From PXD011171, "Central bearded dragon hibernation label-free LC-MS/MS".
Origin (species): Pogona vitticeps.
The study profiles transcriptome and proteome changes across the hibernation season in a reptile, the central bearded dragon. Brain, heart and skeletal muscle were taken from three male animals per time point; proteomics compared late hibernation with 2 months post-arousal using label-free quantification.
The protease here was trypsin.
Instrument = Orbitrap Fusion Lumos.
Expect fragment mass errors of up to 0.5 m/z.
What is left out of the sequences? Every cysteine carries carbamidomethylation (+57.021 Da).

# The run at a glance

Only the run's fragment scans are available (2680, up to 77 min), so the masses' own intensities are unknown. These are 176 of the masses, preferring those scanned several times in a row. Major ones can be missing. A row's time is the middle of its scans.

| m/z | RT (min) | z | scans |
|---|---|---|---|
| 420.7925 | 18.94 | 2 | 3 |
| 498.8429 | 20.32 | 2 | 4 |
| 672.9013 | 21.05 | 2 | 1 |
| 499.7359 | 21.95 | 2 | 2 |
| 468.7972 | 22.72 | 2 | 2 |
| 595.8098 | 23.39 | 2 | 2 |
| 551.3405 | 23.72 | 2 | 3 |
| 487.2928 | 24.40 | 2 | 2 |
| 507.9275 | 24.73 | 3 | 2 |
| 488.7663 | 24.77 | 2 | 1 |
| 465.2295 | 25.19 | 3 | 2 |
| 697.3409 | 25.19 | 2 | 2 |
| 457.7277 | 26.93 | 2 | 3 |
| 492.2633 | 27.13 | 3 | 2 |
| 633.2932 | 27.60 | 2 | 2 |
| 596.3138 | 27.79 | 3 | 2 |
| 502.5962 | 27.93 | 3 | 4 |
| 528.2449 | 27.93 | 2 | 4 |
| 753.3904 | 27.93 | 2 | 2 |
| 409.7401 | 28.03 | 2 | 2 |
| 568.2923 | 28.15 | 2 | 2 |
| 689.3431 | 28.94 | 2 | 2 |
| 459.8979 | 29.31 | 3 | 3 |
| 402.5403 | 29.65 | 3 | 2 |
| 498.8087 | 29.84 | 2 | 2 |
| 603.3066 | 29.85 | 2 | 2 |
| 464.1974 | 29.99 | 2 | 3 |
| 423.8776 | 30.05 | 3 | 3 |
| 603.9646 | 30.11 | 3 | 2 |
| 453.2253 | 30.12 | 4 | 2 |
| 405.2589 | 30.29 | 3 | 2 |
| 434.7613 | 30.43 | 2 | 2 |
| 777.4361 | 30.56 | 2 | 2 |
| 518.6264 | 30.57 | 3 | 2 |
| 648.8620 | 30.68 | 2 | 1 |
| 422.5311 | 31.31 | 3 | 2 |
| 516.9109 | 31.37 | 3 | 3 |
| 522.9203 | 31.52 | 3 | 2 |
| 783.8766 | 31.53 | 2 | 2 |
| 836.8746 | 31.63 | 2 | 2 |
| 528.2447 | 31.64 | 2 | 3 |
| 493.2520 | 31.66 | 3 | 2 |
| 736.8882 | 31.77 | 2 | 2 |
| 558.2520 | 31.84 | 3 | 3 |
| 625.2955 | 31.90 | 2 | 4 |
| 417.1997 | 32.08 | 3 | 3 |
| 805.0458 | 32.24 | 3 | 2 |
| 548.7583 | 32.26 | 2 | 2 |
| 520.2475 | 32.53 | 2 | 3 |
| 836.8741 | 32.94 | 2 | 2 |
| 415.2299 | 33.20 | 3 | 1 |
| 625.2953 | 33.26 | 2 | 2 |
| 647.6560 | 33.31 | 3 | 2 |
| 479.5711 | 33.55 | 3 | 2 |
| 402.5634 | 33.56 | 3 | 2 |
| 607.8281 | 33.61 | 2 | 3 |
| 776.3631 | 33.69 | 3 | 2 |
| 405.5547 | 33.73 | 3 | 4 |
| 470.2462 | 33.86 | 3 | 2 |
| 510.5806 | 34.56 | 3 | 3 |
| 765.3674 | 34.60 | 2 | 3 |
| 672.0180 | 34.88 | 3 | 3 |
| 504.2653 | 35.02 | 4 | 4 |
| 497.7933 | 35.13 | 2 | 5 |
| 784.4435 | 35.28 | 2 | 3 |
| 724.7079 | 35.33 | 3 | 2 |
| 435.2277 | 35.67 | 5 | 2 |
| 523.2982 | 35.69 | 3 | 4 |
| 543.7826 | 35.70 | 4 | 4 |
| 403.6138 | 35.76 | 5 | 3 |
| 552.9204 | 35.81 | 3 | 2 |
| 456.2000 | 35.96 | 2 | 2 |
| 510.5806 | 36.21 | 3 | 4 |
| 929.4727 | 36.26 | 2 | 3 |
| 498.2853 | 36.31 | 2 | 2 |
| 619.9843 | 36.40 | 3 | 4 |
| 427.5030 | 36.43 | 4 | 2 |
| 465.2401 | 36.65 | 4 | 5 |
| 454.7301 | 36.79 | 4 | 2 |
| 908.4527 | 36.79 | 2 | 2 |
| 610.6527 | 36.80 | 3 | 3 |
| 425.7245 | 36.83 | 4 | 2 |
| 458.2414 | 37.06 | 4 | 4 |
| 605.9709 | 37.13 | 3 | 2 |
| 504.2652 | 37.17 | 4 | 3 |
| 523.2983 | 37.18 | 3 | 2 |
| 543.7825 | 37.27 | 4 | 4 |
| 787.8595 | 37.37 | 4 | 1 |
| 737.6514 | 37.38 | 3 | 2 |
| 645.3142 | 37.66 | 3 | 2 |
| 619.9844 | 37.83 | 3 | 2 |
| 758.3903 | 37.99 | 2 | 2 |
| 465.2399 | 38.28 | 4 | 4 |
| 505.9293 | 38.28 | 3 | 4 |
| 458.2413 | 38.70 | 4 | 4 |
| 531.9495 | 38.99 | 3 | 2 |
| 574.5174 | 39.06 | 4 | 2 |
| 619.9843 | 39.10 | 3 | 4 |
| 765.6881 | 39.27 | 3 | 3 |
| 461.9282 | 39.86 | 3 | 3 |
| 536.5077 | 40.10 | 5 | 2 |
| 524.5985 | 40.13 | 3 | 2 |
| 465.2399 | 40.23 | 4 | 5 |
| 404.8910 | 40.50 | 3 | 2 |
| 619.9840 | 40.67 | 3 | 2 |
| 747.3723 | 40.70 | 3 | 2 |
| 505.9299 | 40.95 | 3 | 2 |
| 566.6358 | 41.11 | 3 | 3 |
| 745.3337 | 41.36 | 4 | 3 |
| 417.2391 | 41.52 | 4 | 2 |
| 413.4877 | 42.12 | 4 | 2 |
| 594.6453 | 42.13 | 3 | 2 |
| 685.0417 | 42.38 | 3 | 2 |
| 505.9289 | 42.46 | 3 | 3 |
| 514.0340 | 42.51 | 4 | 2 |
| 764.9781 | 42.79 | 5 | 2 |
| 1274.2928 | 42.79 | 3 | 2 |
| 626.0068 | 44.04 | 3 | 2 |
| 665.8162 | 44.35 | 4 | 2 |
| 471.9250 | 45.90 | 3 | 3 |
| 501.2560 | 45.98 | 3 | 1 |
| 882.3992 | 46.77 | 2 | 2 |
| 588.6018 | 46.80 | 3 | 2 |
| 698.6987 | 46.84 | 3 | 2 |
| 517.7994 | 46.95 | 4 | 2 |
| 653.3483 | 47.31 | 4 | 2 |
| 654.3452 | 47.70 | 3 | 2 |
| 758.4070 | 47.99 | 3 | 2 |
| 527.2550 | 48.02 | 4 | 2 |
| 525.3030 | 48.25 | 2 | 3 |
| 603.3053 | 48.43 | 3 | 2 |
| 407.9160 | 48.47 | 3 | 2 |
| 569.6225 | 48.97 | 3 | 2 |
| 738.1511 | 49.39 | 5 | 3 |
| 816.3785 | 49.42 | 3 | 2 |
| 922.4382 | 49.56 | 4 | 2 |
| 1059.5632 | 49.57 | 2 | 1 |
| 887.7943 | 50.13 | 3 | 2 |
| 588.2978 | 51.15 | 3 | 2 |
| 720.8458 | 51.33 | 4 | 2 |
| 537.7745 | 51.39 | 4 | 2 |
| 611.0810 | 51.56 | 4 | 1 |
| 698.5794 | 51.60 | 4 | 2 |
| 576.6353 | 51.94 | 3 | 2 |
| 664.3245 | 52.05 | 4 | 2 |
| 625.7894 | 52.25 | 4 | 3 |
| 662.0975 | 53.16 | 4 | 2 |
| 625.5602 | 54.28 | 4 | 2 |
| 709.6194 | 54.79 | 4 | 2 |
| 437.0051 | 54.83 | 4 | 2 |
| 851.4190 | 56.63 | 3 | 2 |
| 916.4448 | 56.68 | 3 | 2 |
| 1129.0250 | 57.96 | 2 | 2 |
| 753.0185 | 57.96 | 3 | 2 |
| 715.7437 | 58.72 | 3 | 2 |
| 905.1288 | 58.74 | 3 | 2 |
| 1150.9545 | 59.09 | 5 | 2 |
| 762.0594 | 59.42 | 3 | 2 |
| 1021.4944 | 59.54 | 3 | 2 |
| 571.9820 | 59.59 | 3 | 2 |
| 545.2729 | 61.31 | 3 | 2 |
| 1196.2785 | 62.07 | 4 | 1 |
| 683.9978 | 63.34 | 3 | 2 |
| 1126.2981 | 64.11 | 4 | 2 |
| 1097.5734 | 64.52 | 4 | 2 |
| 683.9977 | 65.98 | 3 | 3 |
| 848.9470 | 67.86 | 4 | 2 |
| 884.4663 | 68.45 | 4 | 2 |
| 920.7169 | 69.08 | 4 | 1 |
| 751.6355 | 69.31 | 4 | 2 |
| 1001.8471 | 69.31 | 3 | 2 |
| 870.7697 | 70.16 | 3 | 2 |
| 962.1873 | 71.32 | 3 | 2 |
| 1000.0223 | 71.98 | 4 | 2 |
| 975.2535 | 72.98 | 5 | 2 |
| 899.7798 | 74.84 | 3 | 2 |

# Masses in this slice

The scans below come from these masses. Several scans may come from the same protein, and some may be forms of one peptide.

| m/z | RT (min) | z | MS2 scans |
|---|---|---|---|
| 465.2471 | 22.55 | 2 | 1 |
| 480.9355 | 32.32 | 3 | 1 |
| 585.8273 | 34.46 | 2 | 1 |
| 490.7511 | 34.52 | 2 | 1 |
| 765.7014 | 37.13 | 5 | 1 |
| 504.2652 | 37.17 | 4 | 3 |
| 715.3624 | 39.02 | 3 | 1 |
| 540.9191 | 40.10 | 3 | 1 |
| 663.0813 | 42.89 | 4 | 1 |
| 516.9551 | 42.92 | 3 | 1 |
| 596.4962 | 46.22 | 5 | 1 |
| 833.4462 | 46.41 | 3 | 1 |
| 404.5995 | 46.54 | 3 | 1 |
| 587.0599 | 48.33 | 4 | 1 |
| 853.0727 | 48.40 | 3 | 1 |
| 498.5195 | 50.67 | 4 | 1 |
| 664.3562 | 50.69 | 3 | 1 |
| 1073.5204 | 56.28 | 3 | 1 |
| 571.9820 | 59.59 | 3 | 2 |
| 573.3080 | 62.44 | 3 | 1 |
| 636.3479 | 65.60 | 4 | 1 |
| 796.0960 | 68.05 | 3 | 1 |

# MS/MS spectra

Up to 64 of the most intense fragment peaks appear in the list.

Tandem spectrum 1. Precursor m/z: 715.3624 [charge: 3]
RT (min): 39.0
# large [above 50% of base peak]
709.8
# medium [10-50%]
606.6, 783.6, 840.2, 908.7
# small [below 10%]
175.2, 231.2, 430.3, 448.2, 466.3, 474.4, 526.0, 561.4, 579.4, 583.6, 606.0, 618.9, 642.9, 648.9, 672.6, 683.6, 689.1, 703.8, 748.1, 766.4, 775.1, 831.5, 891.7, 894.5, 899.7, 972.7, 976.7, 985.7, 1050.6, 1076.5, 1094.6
Marked peaks: no assignments
Leading candidate: unidentified

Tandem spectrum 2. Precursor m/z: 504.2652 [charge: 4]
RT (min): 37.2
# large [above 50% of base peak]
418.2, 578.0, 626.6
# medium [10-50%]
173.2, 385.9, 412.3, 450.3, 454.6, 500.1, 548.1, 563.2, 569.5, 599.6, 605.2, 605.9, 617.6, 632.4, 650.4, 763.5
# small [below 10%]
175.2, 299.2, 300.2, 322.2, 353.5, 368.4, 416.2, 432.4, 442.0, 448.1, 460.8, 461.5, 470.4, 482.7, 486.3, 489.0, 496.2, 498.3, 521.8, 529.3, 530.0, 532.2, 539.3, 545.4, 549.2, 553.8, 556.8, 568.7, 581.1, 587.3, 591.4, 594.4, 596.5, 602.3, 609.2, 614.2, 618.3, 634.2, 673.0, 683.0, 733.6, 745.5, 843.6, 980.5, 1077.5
Marked peaks: no assignments
Leading candidate: no confident match

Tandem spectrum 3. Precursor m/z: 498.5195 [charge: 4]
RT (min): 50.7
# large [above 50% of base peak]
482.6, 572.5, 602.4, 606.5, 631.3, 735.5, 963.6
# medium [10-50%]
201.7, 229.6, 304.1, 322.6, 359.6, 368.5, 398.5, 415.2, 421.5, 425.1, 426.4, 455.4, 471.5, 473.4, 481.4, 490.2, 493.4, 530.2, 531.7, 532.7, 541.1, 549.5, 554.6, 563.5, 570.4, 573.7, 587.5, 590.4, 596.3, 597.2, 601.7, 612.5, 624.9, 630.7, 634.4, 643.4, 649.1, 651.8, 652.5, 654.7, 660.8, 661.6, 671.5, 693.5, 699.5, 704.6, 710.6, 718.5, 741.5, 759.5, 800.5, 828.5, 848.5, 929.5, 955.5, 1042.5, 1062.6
Marked peaks:
y4: 549.5
y6: 735.5
y6(2+): 368.5
y7: 848.5
y8: 963.6
y8(2+): 482.6
y9: 1062.6
y10(2+): 596.3
y11(2+): 660.8
y12(2+): 710.6
y16(3+): 601.7
b4(2+): 201.7
b7: 671.5
b8: 800.5
b9: 929.5
b13(2+): 693.5
b11(2+) or b6: 572.5
y5 or b17(3+): 606.5
Leading candidate: TSGRVAVEEVDLEGKFVR - 99%

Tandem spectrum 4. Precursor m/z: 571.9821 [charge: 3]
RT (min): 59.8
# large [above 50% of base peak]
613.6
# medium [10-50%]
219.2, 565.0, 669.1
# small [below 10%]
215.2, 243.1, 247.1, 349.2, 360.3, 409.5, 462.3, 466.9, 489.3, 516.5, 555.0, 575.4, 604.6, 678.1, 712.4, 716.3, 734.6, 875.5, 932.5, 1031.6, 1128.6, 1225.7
Marked peaks:
y3: 349.2
y4: 462.3
y5: 575.4
y6: 712.4
y7: 875.5
y8: 932.5
y9: 1031.6
y10: 1128.6
y10(2+): 565.0
y11: 1225.7
y11(2+): 613.6
y11(3+): 409.5
y13(2+): 734.6
b2: 247.1
b3: 360.3
b4: 489.3
y11-H2O(2+): 604.6
y12-H2O(2+): 669.1
a2: 219.2
Leading candidate: FVLEPPVGYHLISSR - 99%

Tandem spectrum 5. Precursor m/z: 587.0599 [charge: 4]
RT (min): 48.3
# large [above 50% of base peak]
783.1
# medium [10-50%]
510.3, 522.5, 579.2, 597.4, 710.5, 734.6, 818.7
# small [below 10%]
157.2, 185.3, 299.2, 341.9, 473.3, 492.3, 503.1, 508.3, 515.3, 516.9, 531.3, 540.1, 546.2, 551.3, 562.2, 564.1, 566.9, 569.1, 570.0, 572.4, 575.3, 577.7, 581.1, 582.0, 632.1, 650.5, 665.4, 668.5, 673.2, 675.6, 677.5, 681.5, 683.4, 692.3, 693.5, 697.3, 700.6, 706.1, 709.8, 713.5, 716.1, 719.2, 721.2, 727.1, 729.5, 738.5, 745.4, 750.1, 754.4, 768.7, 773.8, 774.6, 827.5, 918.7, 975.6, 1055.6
Marked peaks:
y6: 738.5
y12(2+): 706.1
y13(2+): 734.6
y14(2+): 783.1
y14(3+): 522.5
y15(2+): 818.7
y18(2+): 975.6
b2: 185.3
b3: 299.2
b6: 597.4
b7: 710.5
b6-H2O: 579.2
a2: 157.2
y4 or b5: 510.3
Leading candidate: ALNPNSIAPGYNGPLKEVPHEK - 99%

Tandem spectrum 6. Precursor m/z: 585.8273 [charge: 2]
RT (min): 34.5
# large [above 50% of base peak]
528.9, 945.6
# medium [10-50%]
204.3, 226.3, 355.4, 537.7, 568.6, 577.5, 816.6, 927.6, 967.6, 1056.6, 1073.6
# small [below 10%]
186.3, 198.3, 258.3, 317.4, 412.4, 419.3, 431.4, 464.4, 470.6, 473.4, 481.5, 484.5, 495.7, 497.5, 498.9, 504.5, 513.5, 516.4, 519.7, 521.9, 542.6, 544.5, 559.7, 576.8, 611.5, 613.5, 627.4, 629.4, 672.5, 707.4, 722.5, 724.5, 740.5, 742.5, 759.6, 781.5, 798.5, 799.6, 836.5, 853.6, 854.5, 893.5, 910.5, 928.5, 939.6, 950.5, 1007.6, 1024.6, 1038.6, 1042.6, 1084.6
Marked peaks:
y2: 204.3
y3: 317.4
y4: 431.4
y5: 544.5
y6: 672.5
y7: 759.6
y8: 816.6
y9: 945.6
y9(2+): 473.4
y10: 1073.6
y10(2+): 537.7
b2: 226.3
b3: 355.4
b4: 412.4
b6: 627.4
b7: 740.5
b8: 854.5
b9: 967.6
b10: 1024.6
y2-H2O: 186.3
y7-NH3: 742.5
y8-H2O: 798.5
y8-NH3: 799.6
y9-H2O: 927.6
y10-NH3: 1056.6
b7-H2O: 722.5
b8-H2O: 836.5
b9-NH3: 950.5
b10-NH3: 1007.6
a2: 198.3
a9: 939.6
y9-H2O isotope: 928.5
Leading candidate: PQEGSKLNLGK - 99%

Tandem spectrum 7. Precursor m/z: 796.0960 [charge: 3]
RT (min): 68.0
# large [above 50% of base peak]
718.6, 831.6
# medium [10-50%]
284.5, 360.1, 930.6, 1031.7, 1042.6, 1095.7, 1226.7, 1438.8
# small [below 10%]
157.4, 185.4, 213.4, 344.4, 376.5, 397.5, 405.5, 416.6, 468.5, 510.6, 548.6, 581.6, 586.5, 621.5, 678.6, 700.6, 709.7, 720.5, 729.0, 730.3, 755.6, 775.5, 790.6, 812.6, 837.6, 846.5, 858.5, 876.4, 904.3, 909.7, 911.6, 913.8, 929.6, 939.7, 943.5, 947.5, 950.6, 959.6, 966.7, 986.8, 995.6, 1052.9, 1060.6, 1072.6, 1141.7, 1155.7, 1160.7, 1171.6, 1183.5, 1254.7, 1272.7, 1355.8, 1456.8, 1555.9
Marked peaks:
y3: 405.5
y5: 621.5
y6: 718.6
y6(2+): 360.1
y7: 831.6
y8: 930.6
y9: 1031.7
y10: 1160.7
y13(2+): 775.5
y18(2+): 995.6
b2: 185.4
b3: 284.5
b4: 397.5
b5: 510.6
b6: 581.6
b7: 709.7
b9: 837.6
b10: 966.7
b11: 1095.7
b11(2+): 548.6
b12: 1226.7
b13: 1355.8
b13(2+): 678.6
b14: 1456.8
b15: 1555.9
b14-H2O: 1438.8
Leading candidate: ALVILAKGAEEMETVIPTDVMR - 99%

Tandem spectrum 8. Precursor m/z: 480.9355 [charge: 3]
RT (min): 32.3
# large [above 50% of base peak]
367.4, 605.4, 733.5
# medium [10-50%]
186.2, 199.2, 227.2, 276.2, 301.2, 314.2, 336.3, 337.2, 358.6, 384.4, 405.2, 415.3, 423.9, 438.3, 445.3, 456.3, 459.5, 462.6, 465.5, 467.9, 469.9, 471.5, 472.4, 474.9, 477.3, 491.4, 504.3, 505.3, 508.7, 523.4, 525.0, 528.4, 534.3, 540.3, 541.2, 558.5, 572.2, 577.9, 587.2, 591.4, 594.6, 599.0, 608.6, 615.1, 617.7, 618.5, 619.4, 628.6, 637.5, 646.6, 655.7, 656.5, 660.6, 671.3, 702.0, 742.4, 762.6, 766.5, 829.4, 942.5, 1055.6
Marked peaks:
y2: 276.2
y4: 477.3
y5: 534.3
y6: 671.3
y6(2+): 336.3
y7: 742.4
y8: 829.4
y8(2+): 415.3
y9: 942.5
y10: 1055.6
y10(2+): 528.4
y11(2+): 577.9
y12(2+): 628.6
b2: 186.2
b11(2+): 540.3
b9-H2O(2+): 445.3
precursor-H2O(3+): 474.9
Leading candidate: GKTVLISAHGNSTR - 99%

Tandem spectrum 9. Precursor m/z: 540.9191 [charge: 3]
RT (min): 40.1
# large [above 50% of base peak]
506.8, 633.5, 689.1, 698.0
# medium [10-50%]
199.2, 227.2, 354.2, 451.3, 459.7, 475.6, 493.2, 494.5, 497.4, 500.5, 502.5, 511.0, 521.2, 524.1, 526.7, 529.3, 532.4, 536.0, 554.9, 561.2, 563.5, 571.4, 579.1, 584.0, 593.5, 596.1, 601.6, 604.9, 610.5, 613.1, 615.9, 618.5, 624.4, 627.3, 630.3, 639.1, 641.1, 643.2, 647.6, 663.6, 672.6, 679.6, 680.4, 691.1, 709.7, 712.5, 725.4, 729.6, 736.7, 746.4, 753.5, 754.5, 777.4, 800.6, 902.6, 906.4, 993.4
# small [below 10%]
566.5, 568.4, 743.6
Marked peaks:
y4: 493.2
y5: 630.3
y6: 777.4
y7: 906.4
y8: 993.4
y8(2+): 497.4
y10(2+): 561.2
y11(2+): 604.9
y12(2+): 633.5
y13(2+): 698.0
y14(2+): 754.5
b2: 227.2
a2: 199.2
a6: 529.3
Leading candidate: ILEGSGASEFHCSAR - 99%

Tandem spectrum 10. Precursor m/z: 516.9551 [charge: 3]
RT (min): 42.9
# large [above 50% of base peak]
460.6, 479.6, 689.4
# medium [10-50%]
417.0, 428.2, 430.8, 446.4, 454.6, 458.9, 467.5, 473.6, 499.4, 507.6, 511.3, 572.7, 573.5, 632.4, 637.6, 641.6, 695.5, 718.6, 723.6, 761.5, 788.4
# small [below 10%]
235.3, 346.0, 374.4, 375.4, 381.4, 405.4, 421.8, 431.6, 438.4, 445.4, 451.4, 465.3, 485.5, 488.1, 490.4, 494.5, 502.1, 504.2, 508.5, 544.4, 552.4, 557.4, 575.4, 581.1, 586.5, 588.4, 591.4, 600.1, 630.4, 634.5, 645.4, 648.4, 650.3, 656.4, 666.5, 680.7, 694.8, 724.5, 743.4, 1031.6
Marked peaks:
y4: 446.4
y5: 575.4
y6: 632.4
y7: 689.4
y8: 788.4
y9(2+): 458.9
y10: 1031.6
y11(2+): 572.7
y12(2+): 641.6
y12(3+): 428.2
y13(3+): 460.6
y14(2+): 718.6
y14(3+): 479.6
b4: 405.4
b7: 761.5
b7(2+): 381.4
b8(2+): 430.8
b10(2+): 488.1
b11(2+): 552.4
y5-H2O: 557.4
b7-H2O: 743.4
b8-H2O(2+): 421.8
a5: 490.4
precursor-H2O(3+): 511.3
Leading candidate: LGPHLDKVGGEALSR - 99%

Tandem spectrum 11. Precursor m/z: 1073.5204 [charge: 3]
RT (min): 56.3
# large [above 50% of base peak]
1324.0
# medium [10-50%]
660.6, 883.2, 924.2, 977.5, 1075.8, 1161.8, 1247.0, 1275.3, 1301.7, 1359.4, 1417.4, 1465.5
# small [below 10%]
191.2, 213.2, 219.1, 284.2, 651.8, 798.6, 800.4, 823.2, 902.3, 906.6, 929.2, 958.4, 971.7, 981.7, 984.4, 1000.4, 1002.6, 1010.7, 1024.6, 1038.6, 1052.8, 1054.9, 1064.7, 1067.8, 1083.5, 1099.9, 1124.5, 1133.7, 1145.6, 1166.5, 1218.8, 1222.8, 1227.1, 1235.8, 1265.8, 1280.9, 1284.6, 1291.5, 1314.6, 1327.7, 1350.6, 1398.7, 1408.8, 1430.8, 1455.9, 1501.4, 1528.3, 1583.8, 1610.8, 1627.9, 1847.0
Marked peaks:
y7: 798.6
y9: 1024.6
y11: 1222.8
y12(2+): 660.6
y15(2+): 823.2
y17: 1847.0
y17(2+): 924.2
y18(2+): 981.7
y20(2+): 1075.8
y22(2+): 1161.8
y24(2+): 1247.0
y25(2+): 1275.3
y26(2+): 1324.0
y26(3+): 883.2
y27(2+): 1359.4
y27(3+): 906.6
y29(2+): 1465.5
y29(3+): 977.5
b2: 219.1
y12-H2O: 1301.7
y13-H2O: 1430.8
y15-NH3: 1627.9
y26-H2O(2+): 1314.6
a2: 191.2
Leading candidate: SMAPDAPGGLGDMGDTTPVEPPTPEGSPILRR - 90%

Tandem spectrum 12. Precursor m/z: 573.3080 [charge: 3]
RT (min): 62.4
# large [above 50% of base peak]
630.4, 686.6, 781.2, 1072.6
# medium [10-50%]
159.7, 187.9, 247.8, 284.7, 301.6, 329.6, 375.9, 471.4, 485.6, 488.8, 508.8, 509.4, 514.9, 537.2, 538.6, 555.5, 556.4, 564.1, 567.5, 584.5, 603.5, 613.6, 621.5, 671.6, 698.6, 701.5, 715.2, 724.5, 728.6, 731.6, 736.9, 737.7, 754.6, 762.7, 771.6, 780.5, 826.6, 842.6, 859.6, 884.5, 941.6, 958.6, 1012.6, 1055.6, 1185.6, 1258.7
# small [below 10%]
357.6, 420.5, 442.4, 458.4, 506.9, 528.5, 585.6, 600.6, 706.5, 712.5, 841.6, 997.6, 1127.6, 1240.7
Marked peaks:
y5: 603.5
y6: 731.6
y8: 958.6
y9: 1072.6
y9(2+): 537.2
y10: 1258.7
y10(3+): 420.5
y11(2+): 686.6
y13(2+): 780.5
b8-H2O or y7-H2O: 841.6
y7 or b8: 859.6
precursor-H2O(3+): 567.5
Leading candidate: SASTLWNVQKDLKDL - 99%

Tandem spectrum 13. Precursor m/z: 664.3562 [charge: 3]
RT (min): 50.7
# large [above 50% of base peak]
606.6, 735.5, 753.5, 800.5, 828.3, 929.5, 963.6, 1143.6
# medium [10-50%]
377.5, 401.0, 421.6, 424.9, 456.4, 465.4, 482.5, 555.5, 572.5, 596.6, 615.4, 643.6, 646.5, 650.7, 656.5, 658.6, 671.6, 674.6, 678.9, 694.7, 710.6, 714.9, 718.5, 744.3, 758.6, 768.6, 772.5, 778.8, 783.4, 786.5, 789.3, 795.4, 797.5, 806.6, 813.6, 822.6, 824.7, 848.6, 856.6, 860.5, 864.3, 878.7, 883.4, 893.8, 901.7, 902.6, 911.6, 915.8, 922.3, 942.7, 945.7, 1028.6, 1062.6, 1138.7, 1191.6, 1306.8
The same neutral mass as scan 3, in a different charge state and at about the same time. Shared peaks include scan 3's b9, y6, y7, y8, y8(2+), y9, y10(2+) and y12(2+).
Marked peaks:
y5: 606.6
y6: 735.5
y7: 848.6
y7(2+): 424.9
y8: 963.6
y8(2+): 482.5
y9: 1062.6
y10: 1191.6
y10(2+): 596.6
y12(2+): 710.6
y14(2+): 795.4
b7: 671.6
b8: 800.5
b8(2+): 401.0
b9: 929.5
b9(2+): 465.4
b10: 1028.6
b11: 1143.6
b9-H2O: 911.6
b9-H2O(2+): 456.4
a8: 772.5
b11(2+) or b6: 572.5
y17(2+) or y8-H2O: 945.7
precursor-H2O(3+): 658.6
Leading candidate: TSGRVAVEEVDLEGKFVR - 99%

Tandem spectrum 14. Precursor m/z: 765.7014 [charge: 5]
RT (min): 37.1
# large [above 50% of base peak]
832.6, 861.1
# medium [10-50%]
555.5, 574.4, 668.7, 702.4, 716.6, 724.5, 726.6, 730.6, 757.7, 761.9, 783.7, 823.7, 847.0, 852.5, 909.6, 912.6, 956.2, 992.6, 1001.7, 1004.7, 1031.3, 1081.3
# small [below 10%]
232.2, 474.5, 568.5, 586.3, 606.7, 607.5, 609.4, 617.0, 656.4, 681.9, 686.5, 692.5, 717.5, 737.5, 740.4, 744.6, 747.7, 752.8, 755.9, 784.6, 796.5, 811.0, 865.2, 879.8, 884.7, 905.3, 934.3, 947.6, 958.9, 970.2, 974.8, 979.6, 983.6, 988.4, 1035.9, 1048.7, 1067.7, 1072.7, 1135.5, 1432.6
Marked peaks:
y2: 232.2
y8: 947.6
y8(2+): 474.5
y11(2+): 668.7
y12(2+): 726.6
y13(2+): 783.7
y14(2+): 832.6
y15(2+): 912.6
y16(2+): 956.2
y17(2+): 1004.7
y18(3+): 702.4
y25(3+): 974.8
b4: 586.3
b6: 740.4
b13(2+): 796.5
b14(2+): 861.1
b15(2+): 909.6
b17(2+): 1001.7
b18(2+): 1081.3
b17-H2O(2+): 992.6
Leading candidate: CQCHPGYSGVRCEEPPSCPDDCNDQGRCVDGR - 99%

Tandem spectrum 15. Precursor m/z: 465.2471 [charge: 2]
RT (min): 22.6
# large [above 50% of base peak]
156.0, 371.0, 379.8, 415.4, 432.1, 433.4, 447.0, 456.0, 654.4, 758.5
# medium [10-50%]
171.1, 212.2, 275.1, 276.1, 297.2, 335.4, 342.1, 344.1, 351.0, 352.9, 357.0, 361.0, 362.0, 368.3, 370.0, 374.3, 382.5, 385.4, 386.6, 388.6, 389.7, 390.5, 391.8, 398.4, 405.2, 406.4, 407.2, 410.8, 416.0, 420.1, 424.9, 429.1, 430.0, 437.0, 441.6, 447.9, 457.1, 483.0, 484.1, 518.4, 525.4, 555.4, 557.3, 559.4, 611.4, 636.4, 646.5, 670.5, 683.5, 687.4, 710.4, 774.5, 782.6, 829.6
Marked peaks:
y1: 156.0
y4: 525.4
y5: 654.4
y6: 782.6
y6(2+): 391.8
b3: 405.2
b4: 518.4
b5: 646.5
b6: 774.5
y5-H2O: 636.4
precursor-H2O(2+): 456.0
Leading candidate: M[Oxidation]KELQKH - 99%

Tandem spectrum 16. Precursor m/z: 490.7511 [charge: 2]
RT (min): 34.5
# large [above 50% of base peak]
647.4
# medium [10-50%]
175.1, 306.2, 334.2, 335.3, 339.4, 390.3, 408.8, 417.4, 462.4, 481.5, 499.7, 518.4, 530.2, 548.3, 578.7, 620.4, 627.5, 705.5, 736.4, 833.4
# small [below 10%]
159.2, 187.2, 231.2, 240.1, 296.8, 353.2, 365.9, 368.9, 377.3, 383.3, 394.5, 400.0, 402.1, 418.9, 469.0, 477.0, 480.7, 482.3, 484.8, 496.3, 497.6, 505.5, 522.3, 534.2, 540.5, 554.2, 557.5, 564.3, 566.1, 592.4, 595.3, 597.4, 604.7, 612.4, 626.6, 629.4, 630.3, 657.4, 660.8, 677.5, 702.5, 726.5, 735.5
Marked peaks:
y1: 175.1
y3: 390.3
y4: 518.4
y5: 647.4
y6: 833.4
y6(2+): 417.4
b2: 334.2
b5: 705.5
y5-H2O: 629.4
a2: 306.2
immonium W: 159.2
Leading candidate: FWEKNTR - 99%

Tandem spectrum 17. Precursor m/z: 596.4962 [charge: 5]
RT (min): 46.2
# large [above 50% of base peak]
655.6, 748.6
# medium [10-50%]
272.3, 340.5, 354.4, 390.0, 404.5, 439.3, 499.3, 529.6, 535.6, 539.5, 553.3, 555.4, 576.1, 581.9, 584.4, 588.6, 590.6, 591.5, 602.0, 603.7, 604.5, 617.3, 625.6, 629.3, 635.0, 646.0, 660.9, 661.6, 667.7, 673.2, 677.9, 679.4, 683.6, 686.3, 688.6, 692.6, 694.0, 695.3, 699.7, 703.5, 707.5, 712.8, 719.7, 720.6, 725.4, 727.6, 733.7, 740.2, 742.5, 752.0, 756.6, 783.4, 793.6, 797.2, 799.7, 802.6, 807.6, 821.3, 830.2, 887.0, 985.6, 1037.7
Marked peaks:
y2: 272.3
y7: 793.6
y12(2+): 655.6
y13(2+): 719.7
y14(2+): 748.6
y15(2+): 830.2
y16(2+): 887.0
y19(2+): 1037.7
b6: 707.5
b6(2+): 354.4
b10(2+): 539.5
b12(2+): 660.9
b13(2+): 742.5
Leading candidate: HGVKWVVVGDENYGEGSSREHAALEPR - 99%

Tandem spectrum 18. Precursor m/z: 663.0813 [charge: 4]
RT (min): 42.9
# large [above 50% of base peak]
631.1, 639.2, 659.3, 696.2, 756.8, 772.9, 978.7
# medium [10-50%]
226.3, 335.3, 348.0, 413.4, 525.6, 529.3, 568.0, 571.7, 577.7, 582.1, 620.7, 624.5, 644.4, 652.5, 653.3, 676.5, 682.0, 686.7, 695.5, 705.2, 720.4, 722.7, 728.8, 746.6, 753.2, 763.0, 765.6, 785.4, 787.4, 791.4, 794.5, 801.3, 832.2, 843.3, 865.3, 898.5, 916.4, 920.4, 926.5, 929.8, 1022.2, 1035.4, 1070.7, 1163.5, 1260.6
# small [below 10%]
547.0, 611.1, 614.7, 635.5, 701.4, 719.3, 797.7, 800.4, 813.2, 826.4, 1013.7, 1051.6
Marked peaks:
y2: 335.3
y6: 720.4
y7: 791.4
y8: 920.4
y9: 1035.4
y10: 1163.5
y11: 1260.6
y11(2+): 631.1
y17(2+): 978.7
y18(2+): 1022.2
y19(2+): 1070.7
y20(3+): 746.6
b4: 413.4
b7(2+): 348.0
b10(2+): 525.6
b12(2+): 639.2
b13(2+): 695.5
b20(3+): 701.4
b22(3+): 772.9
b16(3+) or y15(3+): 577.7
b17(3+) or y16(3+): 620.7
y15(2+) or b16(2+): 865.3
Leading candidate: RGAKPPSPEELNLPKDEAGNVDCR - 99%

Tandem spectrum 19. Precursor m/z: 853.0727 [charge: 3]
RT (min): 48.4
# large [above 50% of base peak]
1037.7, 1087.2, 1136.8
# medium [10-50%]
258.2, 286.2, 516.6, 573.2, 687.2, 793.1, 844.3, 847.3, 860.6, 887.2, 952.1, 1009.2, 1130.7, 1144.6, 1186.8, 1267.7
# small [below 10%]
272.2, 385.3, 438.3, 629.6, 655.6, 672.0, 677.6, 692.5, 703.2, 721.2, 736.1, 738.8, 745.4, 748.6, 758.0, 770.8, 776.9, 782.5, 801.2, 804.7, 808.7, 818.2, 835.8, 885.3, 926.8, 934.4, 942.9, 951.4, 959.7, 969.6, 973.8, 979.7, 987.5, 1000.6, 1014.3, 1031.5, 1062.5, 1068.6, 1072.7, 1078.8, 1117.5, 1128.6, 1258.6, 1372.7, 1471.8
Relative to scan 17, this peptide measures about 421.25 Da lighter. Recurring here: that scan's y2, y12(2+), y14(2+), y16(2+) and y19(2+). Shifted by that mass: that scan's b6 to 286.2 (b2 here).
Marked peaks:
y2: 272.2
y12(2+): 655.6
y14(2+): 748.6
y16(2+): 887.2
y18(2+): 1009.2
y19(2+): 1037.7
y20(2+): 1087.2
y21(2+): 1136.8
b2: 286.2
b3: 385.3
b9: 1062.5
a2: 258.2
y17(2+) or b17(2+): 951.4
precursor-H2O(3+): 847.3
Leading candidate: WVVVGDENYGEGSSREHAALEPR - 99%

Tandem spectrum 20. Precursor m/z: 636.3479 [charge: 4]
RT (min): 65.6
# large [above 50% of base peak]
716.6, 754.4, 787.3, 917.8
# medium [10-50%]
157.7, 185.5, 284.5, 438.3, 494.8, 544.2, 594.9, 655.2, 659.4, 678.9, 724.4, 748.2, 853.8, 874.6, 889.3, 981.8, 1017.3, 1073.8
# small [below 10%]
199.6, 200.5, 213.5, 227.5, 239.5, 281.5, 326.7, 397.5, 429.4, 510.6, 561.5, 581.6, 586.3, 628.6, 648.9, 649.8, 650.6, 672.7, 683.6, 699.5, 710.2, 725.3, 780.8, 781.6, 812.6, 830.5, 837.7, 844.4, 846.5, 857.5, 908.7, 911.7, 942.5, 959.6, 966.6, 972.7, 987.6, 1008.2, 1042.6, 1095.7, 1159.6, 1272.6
Against scan 7, the neutral mass is about 156.10 Da heavier. Recurring here: scan 7's b2, b3, b4, b5, b6, b9, b10 and b11. Shifted by that mass, divided by the ion's charge: scan 7's y3 to 561.5 (y4 here), y6 to 874.6 (y7 here), y7 to 987.6 (y8 here), y13(2+) to 853.8 (y14(2+) here), y18(2+) to 1073.8 (y19(2+) here).
Marked peaks:
y4: 561.5
y4(2+): 281.5
y7: 874.6
y8: 987.6
y9(2+): 544.2
y12(2+): 724.4
y14(2+): 853.8
y15(2+): 889.3
y16(2+): 917.8
y17(2+): 981.8
y18(2+): 1017.3
y19(2+): 1073.8
b2: 185.5
b3: 284.5
b4: 397.5
b5: 510.6
b6: 581.6
b9: 837.7
b10: 966.6
b11: 1095.7
y7-NH3: 857.5
y16-H2O(2+): 908.7
y20-H2O(3+): 748.2
Leading candidate: ALVILAKGAEEMETVIPTDVMRR - 99%

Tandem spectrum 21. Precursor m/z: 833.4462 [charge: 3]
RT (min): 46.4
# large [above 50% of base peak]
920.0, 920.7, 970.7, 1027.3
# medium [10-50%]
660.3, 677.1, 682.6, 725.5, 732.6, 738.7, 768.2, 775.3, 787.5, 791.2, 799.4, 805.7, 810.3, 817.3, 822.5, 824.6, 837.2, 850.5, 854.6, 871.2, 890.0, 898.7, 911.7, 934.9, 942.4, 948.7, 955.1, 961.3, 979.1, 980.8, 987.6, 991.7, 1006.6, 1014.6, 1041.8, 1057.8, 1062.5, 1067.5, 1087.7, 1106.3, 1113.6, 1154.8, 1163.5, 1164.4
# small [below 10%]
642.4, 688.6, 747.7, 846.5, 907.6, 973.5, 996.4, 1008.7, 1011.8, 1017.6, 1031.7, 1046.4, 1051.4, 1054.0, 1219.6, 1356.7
Marked peaks:
y10: 987.6
y18(2+): 920.0
y19(2+): 970.7
y20(2+): 1027.3
y21(2+): 1062.5
y22(2+): 1106.3
b7: 660.3
b11: 1014.6
b13(2+) or b7-H2O: 642.4
Leading candidate: ATDSALTPAVSIREVGPAGATKTER - 90%

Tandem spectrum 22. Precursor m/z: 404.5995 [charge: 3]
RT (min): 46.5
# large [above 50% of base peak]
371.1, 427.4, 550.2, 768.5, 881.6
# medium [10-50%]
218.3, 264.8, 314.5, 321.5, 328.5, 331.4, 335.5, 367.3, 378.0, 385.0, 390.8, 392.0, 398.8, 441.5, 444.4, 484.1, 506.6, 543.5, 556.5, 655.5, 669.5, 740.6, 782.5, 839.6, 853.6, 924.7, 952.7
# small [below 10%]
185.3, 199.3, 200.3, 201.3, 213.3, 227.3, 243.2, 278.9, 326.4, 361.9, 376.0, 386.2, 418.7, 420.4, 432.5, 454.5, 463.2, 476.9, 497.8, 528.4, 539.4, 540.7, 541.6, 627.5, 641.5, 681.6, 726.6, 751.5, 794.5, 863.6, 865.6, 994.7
Marked peaks:
y2: 218.3
y3: 331.4
y4: 444.4
y5: 543.5
y9(2+): 506.6
y10(2+): 550.2
y10(3+): 367.3
b4(2+): 243.2
b5: 556.5
b5(2+): 278.9
b6: 669.5
b6(2+): 335.5
b7: 768.5
b7(2+): 385.0
b8: 881.6
b8(2+): 441.5
b9: 994.7
y2-H2O: 200.3
b5-NH3: 539.4
b7-NH3: 751.5
b7-H2O(2+): 376.0
b8-H2O(2+): 432.5
precursor-H2O(3+): 398.8
Leading candidate: [Acetyl]-ASKRALVILAK - 99%

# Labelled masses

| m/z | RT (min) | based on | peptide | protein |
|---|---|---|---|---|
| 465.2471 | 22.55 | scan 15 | M[Oxidation]KELQKH | ACO2 |
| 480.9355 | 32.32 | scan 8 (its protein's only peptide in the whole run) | GKTVLISAHGNSTR | BPGM (rests on one peptide) |
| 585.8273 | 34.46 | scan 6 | PQEGSKLNLGK | MYOZ1 |
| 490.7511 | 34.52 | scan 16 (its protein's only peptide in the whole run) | FWEKNTR | SDHC (rests on one peptide) |
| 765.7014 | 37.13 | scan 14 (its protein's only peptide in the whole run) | CQCHPGYSGVRCEEPPSCPDDCNDQGRCVDGR | TNXB (rests on one peptide) |
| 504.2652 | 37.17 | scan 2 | unassigned | - |
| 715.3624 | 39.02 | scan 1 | unassigned | - |
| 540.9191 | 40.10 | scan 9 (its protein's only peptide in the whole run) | ILEGSGASEFHCSAR | CUTC (rests on one peptide) |
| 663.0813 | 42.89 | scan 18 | RGAKPPSPEELNLPKDEAGNVDCR | PHKA1 |
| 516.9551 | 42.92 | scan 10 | LGPHLDKVGGEALSR | Hemoglobin subunit alpha-D-like (A0A6J0V5V6) (or a close relative) |
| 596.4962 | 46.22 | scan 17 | HGVKWVVVGDENYGEGSSREHAALEPR | ACO2 |
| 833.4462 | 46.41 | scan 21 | ATDSALTPAVSIREVGPAGATKTER | PHKA1 |
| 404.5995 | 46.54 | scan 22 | [Acetyl]-ASKRALVILAK | PARK7 |
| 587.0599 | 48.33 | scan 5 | ALNPNSIAPGYNGPLKEVPHEK | MYOZ3 |
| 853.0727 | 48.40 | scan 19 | WVVVGDENYGEGSSREHAALEPR | ACO2 |
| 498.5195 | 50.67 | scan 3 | TSGRVAVEEVDLEGKFVR | LMNA |
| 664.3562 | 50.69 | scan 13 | TSGRVAVEEVDLEGKFVR | LMNA |
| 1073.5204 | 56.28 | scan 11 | SMAPDAPGGLGDMGDTTPVEPPTPEGSPILRR | RYR1 |
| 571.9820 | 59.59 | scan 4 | FVLEPPVGYHLISSR | MYOZ3 |
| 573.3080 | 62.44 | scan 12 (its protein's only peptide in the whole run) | SASTLWNVQKDLKDL | LDHB (rests on one peptide) |
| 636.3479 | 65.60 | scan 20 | ALVILAKGAEEMETVIPTDVMRR | PARK7 |
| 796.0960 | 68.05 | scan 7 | ALVILAKGAEEMETVIPTDVMR | PARK7 |

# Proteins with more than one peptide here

- Scans 4 and 5: 2 peptides of Myozenin-3 (MYOZ3, A0A6J0UYA4). These scans cover residues 70-84 and 147-168 of its 272 residues.
- Scans 7, 20 and 22: 3 peptides of protein deglycase (PARK7, A0A6J0U6X8). These scans cover residues 2-28 of its 189 residues.
- Scans 15, 17 and 19: 3 peptides of Aconitate hydratase, mitochondrial (ACO2, A0A6J0T4R1). These scans cover residues 655-681 and 777-783 of its 783 residues.
- Scans 18 and 21: 2 peptides of Phosphorylase b kinase regulatory subunit (PHKA1, A0ABM5EWK5). These scans cover residues 742-765 and 976-1000 of its 1239 residues.